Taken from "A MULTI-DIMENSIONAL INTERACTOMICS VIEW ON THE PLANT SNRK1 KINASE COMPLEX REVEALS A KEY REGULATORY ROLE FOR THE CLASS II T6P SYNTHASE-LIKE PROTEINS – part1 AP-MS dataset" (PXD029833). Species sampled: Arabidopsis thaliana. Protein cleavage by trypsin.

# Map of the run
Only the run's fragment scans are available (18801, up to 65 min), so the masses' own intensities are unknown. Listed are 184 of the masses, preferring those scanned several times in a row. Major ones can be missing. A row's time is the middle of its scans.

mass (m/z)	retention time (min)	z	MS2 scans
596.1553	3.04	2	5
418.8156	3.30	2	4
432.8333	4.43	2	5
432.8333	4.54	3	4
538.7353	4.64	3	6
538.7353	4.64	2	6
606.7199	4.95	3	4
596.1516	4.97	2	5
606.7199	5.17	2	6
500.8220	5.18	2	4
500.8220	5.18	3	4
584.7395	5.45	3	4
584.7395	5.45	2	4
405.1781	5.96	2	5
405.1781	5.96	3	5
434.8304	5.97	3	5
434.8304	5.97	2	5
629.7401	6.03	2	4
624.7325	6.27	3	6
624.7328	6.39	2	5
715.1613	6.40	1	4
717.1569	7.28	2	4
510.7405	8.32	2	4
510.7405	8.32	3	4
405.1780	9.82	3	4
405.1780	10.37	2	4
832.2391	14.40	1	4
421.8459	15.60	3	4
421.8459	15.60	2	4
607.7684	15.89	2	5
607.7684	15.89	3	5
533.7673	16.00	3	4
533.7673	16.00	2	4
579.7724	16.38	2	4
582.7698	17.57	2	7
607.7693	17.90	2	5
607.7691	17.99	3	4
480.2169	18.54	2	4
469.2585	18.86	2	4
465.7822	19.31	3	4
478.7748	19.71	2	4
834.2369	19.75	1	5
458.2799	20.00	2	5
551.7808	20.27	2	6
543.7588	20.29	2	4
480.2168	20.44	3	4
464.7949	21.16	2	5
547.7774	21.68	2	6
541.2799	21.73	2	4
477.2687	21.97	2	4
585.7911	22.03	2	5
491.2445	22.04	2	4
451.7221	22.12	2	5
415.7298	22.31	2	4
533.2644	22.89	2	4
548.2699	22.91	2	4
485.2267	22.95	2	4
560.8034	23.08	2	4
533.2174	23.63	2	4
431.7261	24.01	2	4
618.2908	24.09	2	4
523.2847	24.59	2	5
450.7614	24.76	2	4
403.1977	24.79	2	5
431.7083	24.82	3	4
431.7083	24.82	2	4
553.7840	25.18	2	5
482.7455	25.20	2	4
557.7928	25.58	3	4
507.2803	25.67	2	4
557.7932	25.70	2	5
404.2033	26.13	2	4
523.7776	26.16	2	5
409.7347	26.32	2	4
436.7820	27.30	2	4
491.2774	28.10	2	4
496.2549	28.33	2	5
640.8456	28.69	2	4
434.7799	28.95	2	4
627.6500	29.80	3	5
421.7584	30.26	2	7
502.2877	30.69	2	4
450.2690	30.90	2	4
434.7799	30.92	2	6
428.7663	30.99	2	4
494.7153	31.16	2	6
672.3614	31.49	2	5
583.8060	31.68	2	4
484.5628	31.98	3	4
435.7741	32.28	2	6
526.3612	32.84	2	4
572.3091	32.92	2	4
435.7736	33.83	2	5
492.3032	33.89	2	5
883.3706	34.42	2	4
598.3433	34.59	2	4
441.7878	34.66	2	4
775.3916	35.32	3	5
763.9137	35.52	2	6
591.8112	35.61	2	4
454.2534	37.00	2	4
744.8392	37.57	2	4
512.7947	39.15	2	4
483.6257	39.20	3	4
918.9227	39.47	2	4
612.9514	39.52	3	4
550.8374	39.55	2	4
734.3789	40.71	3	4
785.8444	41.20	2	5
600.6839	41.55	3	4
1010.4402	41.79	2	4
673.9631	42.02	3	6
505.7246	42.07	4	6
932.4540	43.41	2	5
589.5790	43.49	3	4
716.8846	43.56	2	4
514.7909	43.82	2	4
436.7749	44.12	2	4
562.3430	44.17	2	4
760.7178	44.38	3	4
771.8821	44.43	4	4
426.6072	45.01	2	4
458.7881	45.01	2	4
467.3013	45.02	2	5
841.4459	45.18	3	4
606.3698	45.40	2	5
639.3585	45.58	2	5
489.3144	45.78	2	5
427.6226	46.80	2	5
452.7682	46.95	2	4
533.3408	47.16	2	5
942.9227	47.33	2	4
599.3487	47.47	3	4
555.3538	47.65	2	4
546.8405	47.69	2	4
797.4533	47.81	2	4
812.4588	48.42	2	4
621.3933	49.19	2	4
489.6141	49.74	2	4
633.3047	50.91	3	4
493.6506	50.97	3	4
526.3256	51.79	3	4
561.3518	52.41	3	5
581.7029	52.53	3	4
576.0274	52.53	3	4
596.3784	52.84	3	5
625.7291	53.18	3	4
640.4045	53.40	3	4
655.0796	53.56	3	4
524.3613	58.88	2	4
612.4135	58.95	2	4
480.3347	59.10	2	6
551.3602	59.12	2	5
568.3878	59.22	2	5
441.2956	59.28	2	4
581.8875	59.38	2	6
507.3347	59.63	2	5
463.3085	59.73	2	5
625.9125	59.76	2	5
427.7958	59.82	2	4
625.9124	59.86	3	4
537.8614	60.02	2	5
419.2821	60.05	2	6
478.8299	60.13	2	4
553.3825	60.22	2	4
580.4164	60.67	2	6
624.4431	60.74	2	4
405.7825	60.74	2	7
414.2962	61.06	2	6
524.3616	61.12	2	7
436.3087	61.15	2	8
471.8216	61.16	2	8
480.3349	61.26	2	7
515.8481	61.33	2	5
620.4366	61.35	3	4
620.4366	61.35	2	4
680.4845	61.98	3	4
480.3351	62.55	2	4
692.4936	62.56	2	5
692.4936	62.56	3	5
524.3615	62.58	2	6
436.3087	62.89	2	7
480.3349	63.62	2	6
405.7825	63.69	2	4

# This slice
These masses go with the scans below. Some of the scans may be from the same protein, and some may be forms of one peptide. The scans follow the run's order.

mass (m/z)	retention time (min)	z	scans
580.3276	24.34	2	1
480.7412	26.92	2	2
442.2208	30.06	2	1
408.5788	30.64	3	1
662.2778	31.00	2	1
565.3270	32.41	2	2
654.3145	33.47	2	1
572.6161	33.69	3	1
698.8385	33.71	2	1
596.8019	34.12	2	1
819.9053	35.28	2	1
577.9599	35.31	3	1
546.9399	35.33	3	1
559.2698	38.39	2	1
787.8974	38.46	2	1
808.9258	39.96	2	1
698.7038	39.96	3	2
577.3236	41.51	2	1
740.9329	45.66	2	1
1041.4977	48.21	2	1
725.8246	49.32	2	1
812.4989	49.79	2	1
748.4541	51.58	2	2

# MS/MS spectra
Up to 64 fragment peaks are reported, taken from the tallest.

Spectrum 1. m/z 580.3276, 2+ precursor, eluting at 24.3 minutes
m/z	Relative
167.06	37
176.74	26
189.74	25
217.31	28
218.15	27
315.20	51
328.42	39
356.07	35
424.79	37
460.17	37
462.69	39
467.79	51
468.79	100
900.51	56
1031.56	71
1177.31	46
Suggested sequence: KMGSGGLITPAK
Posterior probability: 0.75
Other possibilities: none in contention
Peak assignments:
  218.15 y2
  315.20 y3
  900.51 y10
  1031.56 y11

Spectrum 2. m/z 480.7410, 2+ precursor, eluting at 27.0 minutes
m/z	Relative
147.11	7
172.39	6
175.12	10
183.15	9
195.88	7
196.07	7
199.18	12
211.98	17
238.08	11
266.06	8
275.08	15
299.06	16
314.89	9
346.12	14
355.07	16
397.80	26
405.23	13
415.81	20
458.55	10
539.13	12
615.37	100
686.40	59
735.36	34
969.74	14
Suggested sequence: NC[Carbamidomethyl]APIMVR
Posterior probability: 0.95
Other possibilities: none in contention
Peak assignments:
  175.12 y1
  275.08 b2
  346.12 b3
  405.23 y3
  615.37 y5
  686.40 y6

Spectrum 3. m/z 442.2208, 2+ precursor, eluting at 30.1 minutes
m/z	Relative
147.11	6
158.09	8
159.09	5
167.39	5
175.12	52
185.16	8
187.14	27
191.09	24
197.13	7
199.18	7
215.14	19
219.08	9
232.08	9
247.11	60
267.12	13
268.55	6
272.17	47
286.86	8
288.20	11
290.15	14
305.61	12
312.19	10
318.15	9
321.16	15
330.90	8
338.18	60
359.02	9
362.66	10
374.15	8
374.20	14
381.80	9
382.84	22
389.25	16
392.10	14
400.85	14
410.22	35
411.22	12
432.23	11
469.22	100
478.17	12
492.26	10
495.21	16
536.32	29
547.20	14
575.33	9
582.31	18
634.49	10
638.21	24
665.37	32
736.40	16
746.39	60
Suggested sequence: M[Oxidation]AEFTIR
Posterior probability: 0.99
Other possibilities: none in contention
Peak assignments:
  158.09 y1-NH3
  175.12 y1
  191.09 a2
  219.08 b2
  288.20 y2
  389.25 y3
  410.22 p-CH4SO++
  536.32 y4
  665.37 y5
  736.40 y6

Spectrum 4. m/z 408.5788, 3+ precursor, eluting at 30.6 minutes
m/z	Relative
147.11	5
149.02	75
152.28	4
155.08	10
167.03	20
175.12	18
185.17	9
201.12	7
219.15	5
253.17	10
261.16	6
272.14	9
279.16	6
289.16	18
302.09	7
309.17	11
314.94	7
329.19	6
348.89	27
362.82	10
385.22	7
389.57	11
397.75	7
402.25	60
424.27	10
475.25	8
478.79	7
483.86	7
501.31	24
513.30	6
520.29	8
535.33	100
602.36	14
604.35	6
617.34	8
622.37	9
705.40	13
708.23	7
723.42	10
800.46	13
Suggested sequence: GPLRPTTVLNR
Posterior probability: 0.99
Other possibilities: none in contention
Peak assignments:
  155.08 b2
  175.12 y1
  201.12 int. TV
  261.16 b5++
  272.14 y2-NH3
  289.16 y2
  385.22 y3-NH3
  389.57 y10+++
  402.25 y3
  424.27 b4
  478.79 y8++
  501.31 y4
  535.33 y9++
  602.36 y5
  604.35 b6-H2O
  622.37 b6
  705.40 b7-H2O
  723.42 b7
  800.46 y7

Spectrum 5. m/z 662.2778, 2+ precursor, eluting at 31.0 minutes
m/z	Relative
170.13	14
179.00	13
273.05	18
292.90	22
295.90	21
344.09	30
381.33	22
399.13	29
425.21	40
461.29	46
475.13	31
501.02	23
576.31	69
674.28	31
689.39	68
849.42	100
Suggested sequence: C[Pyro-carbamidomethyl]EAMC[Carbamidomethyl]IDGTKR
Posterior probability: 0.75
Other possibilities: none in contention
Peak assignments:
  273.05 b2
  344.09 b3
  425.21 y7++
  461.29 y4
  475.13 b4
  576.31 y5
  689.39 y6
  849.42 y7

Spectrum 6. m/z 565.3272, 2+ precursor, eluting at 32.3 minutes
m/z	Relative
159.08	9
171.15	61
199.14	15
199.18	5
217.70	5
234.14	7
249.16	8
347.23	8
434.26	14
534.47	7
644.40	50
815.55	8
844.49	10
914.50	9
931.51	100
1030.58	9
Suggested sequence: VVSAEPISLSK
Posterior probability: 0.99
Other possibilities: none in contention
Peak assignments:
  159.08 int. SA
  171.15 a2
  199.14 b2
  234.14 y2
  347.23 y3
  434.26 y4
  644.40 y6
  844.49 y8
  931.51 y9
  1030.58 y10

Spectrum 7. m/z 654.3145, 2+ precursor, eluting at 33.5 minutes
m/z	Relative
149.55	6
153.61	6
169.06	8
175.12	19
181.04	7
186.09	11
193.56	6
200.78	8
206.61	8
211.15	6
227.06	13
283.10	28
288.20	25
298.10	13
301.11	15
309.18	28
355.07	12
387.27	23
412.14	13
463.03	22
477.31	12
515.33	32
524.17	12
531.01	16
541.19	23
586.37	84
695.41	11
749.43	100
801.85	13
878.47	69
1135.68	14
Suggested sequence: EDGQEYAQVLR
Posterior probability: 0.99
Other possibilities: none in contention
Peak assignments:
  175.12 y1
  186.09 int. GQ
  227.06 b2-H2O
  288.20 y2
  301.11 int. DGQ
  387.27 y3
  412.14 b4-H2O
  515.33 y4
  541.19 b5-H2O
  586.37 y5
  749.43 y6
  878.47 y7

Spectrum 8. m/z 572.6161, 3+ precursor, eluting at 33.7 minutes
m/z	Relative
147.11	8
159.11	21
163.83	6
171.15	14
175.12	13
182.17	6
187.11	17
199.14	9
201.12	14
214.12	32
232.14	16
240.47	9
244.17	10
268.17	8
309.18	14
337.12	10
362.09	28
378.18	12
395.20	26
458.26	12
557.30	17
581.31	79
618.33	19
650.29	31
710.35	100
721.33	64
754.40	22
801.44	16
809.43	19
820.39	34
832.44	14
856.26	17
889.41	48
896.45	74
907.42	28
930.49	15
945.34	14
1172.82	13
Suggested sequence: YRNSEAVSVESVYGR
Posterior probability: 0.99
Other possibilities: none in contention
Peak assignments:
  159.11 int. VS-CO
  175.12 y1
  187.11 int. VS
  232.14 y2
  378.18 y3-NH3
  395.20 y3
  581.31 y5
  650.29 b5
  710.35 y6
  721.33 b6
  820.39 b7
  889.41 b8-H2O
  896.45 y8
  907.42 b8

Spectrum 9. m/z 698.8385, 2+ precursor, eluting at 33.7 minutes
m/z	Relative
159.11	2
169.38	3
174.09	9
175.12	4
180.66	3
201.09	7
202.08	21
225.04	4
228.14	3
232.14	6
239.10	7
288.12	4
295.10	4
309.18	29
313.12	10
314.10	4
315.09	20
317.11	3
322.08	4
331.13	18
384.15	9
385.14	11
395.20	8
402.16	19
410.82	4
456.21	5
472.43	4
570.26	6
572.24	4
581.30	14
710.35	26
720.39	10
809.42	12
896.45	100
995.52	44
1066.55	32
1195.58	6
Against scan 8, the neutral mass is about 319.16 Da lighter. Shared peaks include that scan's y1, y2, y3, y5, y6 and y8. Shifted by that mass: scan 8's b5 to 331.13 (b3 here), b6 to 402.16 (b4 here).
Suggested sequence: NSEAVSVESVYGR
Posterior probability: 0.99
Other possibilities: none in contention
Peak assignments:
  174.09 a2
  175.12 y1
  201.09 int. EA
  202.08 b2
  232.14 y2
  288.12 int. SEA
  313.12 b3-H2O
  314.10 b3-NH3
  331.13 b3
  384.15 b4-H2O
  385.14 b4-NH3
  395.20 y3
  402.16 b4
  570.26 b6-H2O
  581.30 y5
  710.35 y6
  809.42 y7
  896.45 y8
  995.52 y9
  1066.55 y10

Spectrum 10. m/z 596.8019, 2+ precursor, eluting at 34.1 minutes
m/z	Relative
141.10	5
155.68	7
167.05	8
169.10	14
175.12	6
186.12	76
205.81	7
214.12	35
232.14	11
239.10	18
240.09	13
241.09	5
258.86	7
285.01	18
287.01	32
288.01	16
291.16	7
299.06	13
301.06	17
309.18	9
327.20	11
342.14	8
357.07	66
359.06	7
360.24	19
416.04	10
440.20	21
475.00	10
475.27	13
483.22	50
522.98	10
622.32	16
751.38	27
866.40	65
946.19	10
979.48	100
Suggested sequence: NVIDEFDGRK
Posterior probability: 0.99
Other possibilities: none in contention
Peak assignments:
  186.12 a2
  214.12 b2
  327.20 b3
  360.24 y3
  475.27 y4
  622.32 y5
  751.38 y6
  866.40 y7
  979.48 y8

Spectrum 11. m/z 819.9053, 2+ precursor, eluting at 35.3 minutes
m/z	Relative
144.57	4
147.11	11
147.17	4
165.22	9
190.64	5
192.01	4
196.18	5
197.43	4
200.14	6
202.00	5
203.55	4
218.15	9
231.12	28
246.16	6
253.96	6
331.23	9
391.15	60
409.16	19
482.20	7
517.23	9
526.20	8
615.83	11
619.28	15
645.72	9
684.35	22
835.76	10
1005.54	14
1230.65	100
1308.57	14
Suggested sequence: C[Pyro-carbamidomethyl]KHPQAQEAFGALAK
Posterior probability: 0.75
Other possibilities: none in contention
Peak assignments:
  147.11 y1
  200.14 y2-H2O
  218.15 y2
  331.23 y3
  391.15 b3-H2O
  409.16 b3
  517.23 b9++
  615.83 y12++
  619.28 b11++
  684.35 y13++
  1005.54 y10
  1230.65 y12
  1308.57 b12

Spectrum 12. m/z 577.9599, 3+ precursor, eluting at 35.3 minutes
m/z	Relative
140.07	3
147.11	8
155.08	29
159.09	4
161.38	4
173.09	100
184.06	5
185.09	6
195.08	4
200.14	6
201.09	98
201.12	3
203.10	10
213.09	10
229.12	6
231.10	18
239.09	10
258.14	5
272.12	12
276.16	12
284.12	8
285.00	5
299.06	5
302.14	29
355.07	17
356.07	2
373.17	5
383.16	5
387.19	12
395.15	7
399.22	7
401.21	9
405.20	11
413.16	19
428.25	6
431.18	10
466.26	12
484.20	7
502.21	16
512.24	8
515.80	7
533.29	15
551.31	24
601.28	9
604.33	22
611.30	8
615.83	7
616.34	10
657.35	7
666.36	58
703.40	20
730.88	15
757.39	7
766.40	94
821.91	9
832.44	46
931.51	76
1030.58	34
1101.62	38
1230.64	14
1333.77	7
Suggested sequence: AEAETEAVVEVAKEEK
Posterior probability: 0.99
Other possibilities: none in contention
Peak assignments:
  147.11 y1
  173.09 a2
  200.14 int. AK
  201.09 b2
  201.12 int. VE-CO
  203.10 y3++
  213.09 int. ET-H2O
  229.12 int. VE
  231.10 int. ET
  258.14 y2-H2O
  272.12 b3
  276.16 y2
  284.12 int. AET-H2O
  302.14 int. AET
  383.16 b4-H2O
  387.19 y3-H2O
  399.22 int. EAVV
  401.21 int. TEAV
  405.20 y3
  428.25 int. EVAK
  431.18 int. EAET
  466.26 y8++
  484.20 b5-H2O
  502.21 b5
  515.80 y9++
  533.29 y4
  551.31 y10++
  604.33 y5
  615.83 y11++
  657.35 y12-H2O++
  666.36 y12++
  703.40 y6
  730.88 y13++
  757.39 y14-H2O++
  766.40 y14++
  821.91 y15-H2O++
  832.44 y7
  931.51 y8
  1030.58 y9
  1101.62 y10

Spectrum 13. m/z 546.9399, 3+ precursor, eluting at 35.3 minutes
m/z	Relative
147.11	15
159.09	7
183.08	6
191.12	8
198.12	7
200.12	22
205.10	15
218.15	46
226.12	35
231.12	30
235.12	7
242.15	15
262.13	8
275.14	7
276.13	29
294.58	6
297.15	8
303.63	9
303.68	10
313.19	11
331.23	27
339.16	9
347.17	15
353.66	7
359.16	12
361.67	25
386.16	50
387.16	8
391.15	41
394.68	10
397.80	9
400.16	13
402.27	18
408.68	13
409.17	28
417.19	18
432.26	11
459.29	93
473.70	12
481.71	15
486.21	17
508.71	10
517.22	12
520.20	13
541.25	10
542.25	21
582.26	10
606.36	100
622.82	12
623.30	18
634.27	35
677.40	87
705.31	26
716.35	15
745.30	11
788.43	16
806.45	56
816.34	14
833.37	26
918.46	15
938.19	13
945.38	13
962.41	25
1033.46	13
Suggested sequence: C[Pyro-carbamidomethyl]KHPQAQEAFGALAK
Posterior probability: 0.70
Other possibilities: none in contention
Peak assignments:
  147.11 y1
  198.12 int. PQ-CO
  218.15 y2
  226.12 int. PQ
  235.12 int. HP
  242.15 int. GAL
  276.13 int. AFG
  297.15 int. PQA
  303.68 y6++
  313.19 int. GALA
  331.23 y3
  347.17 int. AFGA
  391.15 b3-H2O
  402.27 y4
  408.68 b7-NH3++
  409.17 b3
  417.19 b7++
  459.29 y5
  481.71 b8++
  508.71 b9-NH3++
  517.22 b9++
  582.26 b10-NH3++
  606.36 y6
  634.27 b5
  677.40 y7
  705.31 b6
  788.43 y8-H2O
  806.45 y8
  816.34 b7-NH3
  833.37 b7
  945.38 b8-NH3
  962.41 b8
  1033.46 b9

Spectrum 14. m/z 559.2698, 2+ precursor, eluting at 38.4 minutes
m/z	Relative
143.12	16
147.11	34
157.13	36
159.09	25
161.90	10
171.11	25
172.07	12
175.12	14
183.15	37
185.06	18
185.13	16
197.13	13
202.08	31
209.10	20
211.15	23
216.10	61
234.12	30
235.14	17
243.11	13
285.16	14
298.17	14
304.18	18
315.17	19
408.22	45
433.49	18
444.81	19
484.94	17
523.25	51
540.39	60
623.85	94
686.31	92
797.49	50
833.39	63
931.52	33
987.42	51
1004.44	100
Suggested sequence: LGNFYDNFK
Posterior probability: 0.99
Other possibilities: none in contention
Peak assignments:
  143.12 a2
  147.11 y1
  171.11 b2
  172.07 int. GN
  285.16 b3
  408.22 y3
  523.25 y4
  686.31 y5
  833.39 y6
  987.42 y8-NH3
  1004.44 y8

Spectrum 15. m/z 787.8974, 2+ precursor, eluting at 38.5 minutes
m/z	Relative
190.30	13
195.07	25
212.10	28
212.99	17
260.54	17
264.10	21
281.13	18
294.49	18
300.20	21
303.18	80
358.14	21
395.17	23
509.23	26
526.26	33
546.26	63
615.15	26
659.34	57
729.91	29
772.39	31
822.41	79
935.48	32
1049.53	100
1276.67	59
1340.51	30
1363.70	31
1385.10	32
Suggested sequence: NPSNLNLYLQDQR
Posterior probability: 0.99
Other possibilities: none in contention
Peak assignments:
  195.07 b2-NH3
  212.10 b2
  281.13 b3-H2O
  303.18 y2
  395.17 b4-H2O
  509.23 b5-NH3
  526.26 b5
  546.26 y4
  659.34 y5
  822.41 y6
  935.48 y7
  1049.53 y8
  1276.67 y10
  1363.70 y11

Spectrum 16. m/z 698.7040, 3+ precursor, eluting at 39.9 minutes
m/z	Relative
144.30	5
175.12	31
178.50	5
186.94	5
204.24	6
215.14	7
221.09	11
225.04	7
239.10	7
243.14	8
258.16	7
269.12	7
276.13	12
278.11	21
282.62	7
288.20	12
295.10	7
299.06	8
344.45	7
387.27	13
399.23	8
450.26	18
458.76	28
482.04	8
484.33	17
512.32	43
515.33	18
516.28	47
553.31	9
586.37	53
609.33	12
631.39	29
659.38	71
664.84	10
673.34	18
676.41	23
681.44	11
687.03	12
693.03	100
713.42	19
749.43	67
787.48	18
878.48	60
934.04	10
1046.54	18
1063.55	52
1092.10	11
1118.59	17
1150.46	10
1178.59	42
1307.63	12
Against scan 7, the neutral mass is about 786.48 Da heavier. Recurring here: that scan's y1, y2, y3, y4, y5, y6 and y7.
Suggested sequence: RELIFKEDGQEYAQVLR
Posterior probability: 0.99
Other possibilities: none in contention
Peak assignments:
  175.12 y1
  215.14 int. EL-CO
  243.14 int. EL
  258.16 a2
  269.12 b2-NH3
  288.20 y2
  387.27 y3
  399.23 b3
  458.76 b7++
  484.33 a4
  512.32 b4
  515.33 y4
  516.28 b8++
  586.37 y5
  631.39 a5
  659.38 b5
  673.34 b11++
  693.03 p-NH3+++
  749.43 y6
  787.48 b6
  878.48 y7
  1046.54 y9-NH3
  1063.55 y9
  1178.59 y10
  1307.63 y11

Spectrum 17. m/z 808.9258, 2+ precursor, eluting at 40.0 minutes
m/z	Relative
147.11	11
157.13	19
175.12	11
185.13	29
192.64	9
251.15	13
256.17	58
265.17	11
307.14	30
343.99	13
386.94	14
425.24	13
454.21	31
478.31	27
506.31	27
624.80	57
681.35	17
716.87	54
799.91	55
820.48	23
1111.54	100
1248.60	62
Suggested sequence: AIALHSQVITEFC[Carbamidomethyl]K
Posterior probability: 0.99
Other possibilities: none in contention
Peak assignments:
  147.11 y1
  157.13 a2
  185.13 b2
  251.15 int. LH
  256.17 b3
  307.14 y2
  454.21 y3
  478.31 a5
  506.31 b5
  624.80 y10++
  681.35 y11++
  716.87 y12++
  799.91 p-H2O++
  820.48 b8
  1111.54 y9
  1248.60 y10

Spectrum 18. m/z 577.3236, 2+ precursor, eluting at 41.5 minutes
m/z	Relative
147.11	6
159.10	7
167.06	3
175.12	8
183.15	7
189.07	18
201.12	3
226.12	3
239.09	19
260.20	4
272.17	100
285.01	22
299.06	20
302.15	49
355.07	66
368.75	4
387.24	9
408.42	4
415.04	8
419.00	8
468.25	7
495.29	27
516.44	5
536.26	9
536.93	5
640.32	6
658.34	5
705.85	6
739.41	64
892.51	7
Suggested sequence: MGLIPIAADPR
Posterior probability: 0.99
Other possibilities: none in contention
Peak assignments:
  175.12 y1
  189.07 b2
  272.17 y2
  302.15 b3
  468.25 int. PIAAD
  739.41 y7

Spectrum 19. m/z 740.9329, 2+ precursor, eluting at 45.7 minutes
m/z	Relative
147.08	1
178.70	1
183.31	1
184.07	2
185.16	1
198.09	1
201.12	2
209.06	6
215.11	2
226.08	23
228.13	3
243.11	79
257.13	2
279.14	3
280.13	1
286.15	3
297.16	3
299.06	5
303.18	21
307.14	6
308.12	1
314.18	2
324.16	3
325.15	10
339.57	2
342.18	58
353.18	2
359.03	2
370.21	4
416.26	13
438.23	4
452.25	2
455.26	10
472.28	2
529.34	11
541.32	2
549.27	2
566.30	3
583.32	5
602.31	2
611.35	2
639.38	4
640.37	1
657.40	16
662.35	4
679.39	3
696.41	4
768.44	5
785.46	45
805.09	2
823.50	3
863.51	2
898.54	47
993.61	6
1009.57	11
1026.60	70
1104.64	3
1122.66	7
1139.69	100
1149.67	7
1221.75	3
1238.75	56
Suggested sequence: NQVLQLQQILRQ
Posterior probability: 0.99
Other possibilities: none in contention
Peak assignments:
  147.08 y1
  215.11 a2
  226.08 b2-NH3
  228.13 int. QV
  243.11 b2
  257.13 int. QQ
  286.15 y2-NH3
  303.18 y2
  314.18 a3
  324.16 b3-H2O
  325.15 b3-NH3
  342.18 b3
  370.21 int. QLQ
  416.26 y3
  438.23 b4-NH3
  455.26 b4
  529.34 y4
  566.30 b5-NH3
  583.32 b5
  640.37 y5-NH3
  657.40 y5
  696.41 b6
  768.44 y6-NH3
  785.46 y6
  898.54 y7
  1009.57 y8-NH3
  1026.60 y8
  1122.66 y9-NH3
  1139.69 y9
  1238.75 y10

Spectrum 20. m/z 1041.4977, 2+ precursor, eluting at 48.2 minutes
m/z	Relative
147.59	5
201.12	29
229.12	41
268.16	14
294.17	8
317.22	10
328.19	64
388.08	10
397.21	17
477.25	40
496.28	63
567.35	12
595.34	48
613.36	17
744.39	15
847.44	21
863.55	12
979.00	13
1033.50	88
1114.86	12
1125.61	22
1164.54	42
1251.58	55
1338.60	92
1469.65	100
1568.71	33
Suggested sequence: DIVVSVMSSMGEEQIC[Carbamidomethyl]AVK
Posterior probability: 0.99
Other possibilities: none in contention
Peak assignments:
  201.12 a2
  229.12 b2
  317.22 y3
  328.19 b3
  477.25 y4
  496.28 b5-H2O
  595.34 b6-H2O
  613.36 b6
  847.44 y7
  1033.50 y9
  1164.54 y10
  1251.58 y11
  1338.60 y12
  1469.65 y13
  1568.71 y14

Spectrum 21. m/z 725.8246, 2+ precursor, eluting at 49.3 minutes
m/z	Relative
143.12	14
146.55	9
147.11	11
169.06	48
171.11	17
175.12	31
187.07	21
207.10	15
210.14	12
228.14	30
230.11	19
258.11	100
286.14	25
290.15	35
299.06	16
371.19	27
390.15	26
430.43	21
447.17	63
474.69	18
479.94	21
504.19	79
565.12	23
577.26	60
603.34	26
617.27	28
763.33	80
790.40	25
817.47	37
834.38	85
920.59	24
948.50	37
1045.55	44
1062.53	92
Suggested sequence: C[Pyro-carbamidomethyl]FVGGLAWATDDR
Posterior probability: 0.70
Other possibilities: none in contention
Peak assignments:
  175.12 y1
  228.14 int. GGL
  290.15 y2
  390.15 b3
  447.17 b4
  504.19 b5
  577.26 y5
  617.27 b6
  763.33 y6
  834.38 y7

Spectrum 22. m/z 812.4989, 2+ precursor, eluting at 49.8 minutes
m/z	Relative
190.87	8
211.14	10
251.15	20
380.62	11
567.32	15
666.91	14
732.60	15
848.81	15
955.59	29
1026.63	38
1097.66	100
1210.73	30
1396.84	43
Suggested sequence: KVWIAAGDIILVGLR
Posterior probability: 0.90
Other possibilities: none in contention
Peak assignments:
  211.14 b2-NH3
  955.59 y9
  1026.63 y10
  1097.66 y11
  1396.84 y13

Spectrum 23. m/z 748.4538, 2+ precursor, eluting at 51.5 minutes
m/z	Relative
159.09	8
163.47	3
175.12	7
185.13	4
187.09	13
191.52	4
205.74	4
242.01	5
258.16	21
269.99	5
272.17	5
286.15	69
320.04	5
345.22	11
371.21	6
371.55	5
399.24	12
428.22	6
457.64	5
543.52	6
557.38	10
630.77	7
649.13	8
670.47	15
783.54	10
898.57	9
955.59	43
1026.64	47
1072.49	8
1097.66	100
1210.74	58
Compared with scan 22, this peptide measures about 128.09 Da lighter. The peaks in common include that scan's y9, y10 and y11.
Suggested sequence: VWIAAGDIILVGLR
Posterior probability: 0.99
Other possibilities: none in contention
Peak assignments:
  159.09 immonium W
  175.12 y1
  185.13 int. IA
  258.16 a2
  286.15 b2
  345.22 y3
  371.21 int. WIA
  399.24 b3
  557.38 y5
  670.47 y6
  783.54 y7
  898.57 y8
  955.59 y9
  1026.64 y10
  1097.66 y11
  1210.74 y12

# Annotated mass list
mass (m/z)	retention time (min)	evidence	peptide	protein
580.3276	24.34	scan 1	KMGSGGLITPAK (uncertain)	NOP5-2, if the peptide is right
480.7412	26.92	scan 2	NC[Carbamidomethyl]APIMVR	APX1
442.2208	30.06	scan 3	M[Oxidation]AEFTIR	hypothetical protein (A0A7G2ECG8)
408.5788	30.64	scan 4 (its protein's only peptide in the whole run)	GPLRPTTVLNR	Nuclear nucleic acid-binding protein C1D (A0A178UE81) (rests on one peptide)
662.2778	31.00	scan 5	C[Pyro-carbamidomethyl]EAMC[Carbamidomethyl]IDGTKR (uncertain)	Eukaryotic translation initiation factor 4C (A0A178VW73), if the peptide is right
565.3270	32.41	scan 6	VVSAEPISLSK	MGO3.1
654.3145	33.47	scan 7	EDGQEYAQVLR	Eukaryotic translation initiation factor 4C (A0A178VW73)
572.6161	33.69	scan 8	YRNSEAVSVESVYGR	MGO3.1
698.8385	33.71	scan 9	NSEAVSVESVYGR	MGO3.1
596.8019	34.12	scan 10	NVIDEFDGRK	MGO3.1
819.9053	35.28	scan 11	C[Pyro-carbamidomethyl]KHPQAQEAFGALAK (uncertain)	Chaperone DnaJ-domain superfamily protein (Q9C580), if the peptide is right
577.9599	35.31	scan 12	AEAETEAVVEVAKEEK	NOP5-2
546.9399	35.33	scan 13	C[Pyro-carbamidomethyl]KHPQAQEAFGALAK (uncertain)	Chaperone DnaJ-domain superfamily protein (Q9C580), if the peptide is right
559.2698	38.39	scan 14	LGNFYDNFK	RNA polymerase subunit (Q8LD68)
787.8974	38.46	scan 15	NPSNLNLYLQDQR	HOP2
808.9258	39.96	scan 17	AIALHSQVITEFC[Carbamidomethyl]K	PGR5
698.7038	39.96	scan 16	RELIFKEDGQEYAQVLR	Eukaryotic translation initiation factor 4C (A0A178VW73)
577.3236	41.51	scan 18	MGLIPIAADPR	RNA polymerase subunit (Q8LD68)
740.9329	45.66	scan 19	NQVLQLQQILRQ	ESP1 (A0A178W8Y4)
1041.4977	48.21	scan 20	DIVVSVMSSMGEEQIC[Carbamidomethyl]AVK	ELF5A-2
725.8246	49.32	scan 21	C[Pyro-carbamidomethyl]FVGGLAWATDDR (uncertain)	RBG7, if the peptide is right
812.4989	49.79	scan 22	KVWIAAGDIILVGLR	a variant or close relative of Eukaryotic translation initiation factor 4C (A0A178VW73)
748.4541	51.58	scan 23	VWIAAGDIILVGLR	a variant or close relative of Eukaryotic translation initiation factor 4C (A0A178VW73)

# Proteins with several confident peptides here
- Scans 6, 8, 9 and 10: 4 peptides of Uncharacterized protein (MGO3.1, Q9LVH1). These scans cover residues 8-18, 87-96 and 99-113 of its 292 residues.
- Scans 7, 16, 22 and 23: 4 peptides of Eukaryotic translation initiation factor 4C (At2g04520, A0A178VW73) or of its close relatives. Scan 5 may belong here too.
- Scans 14 and 18: 2 peptides of RNA polymerase subunit (Q8LD68). These scans cover residues 67-75 and 135-145 of its 375 residues.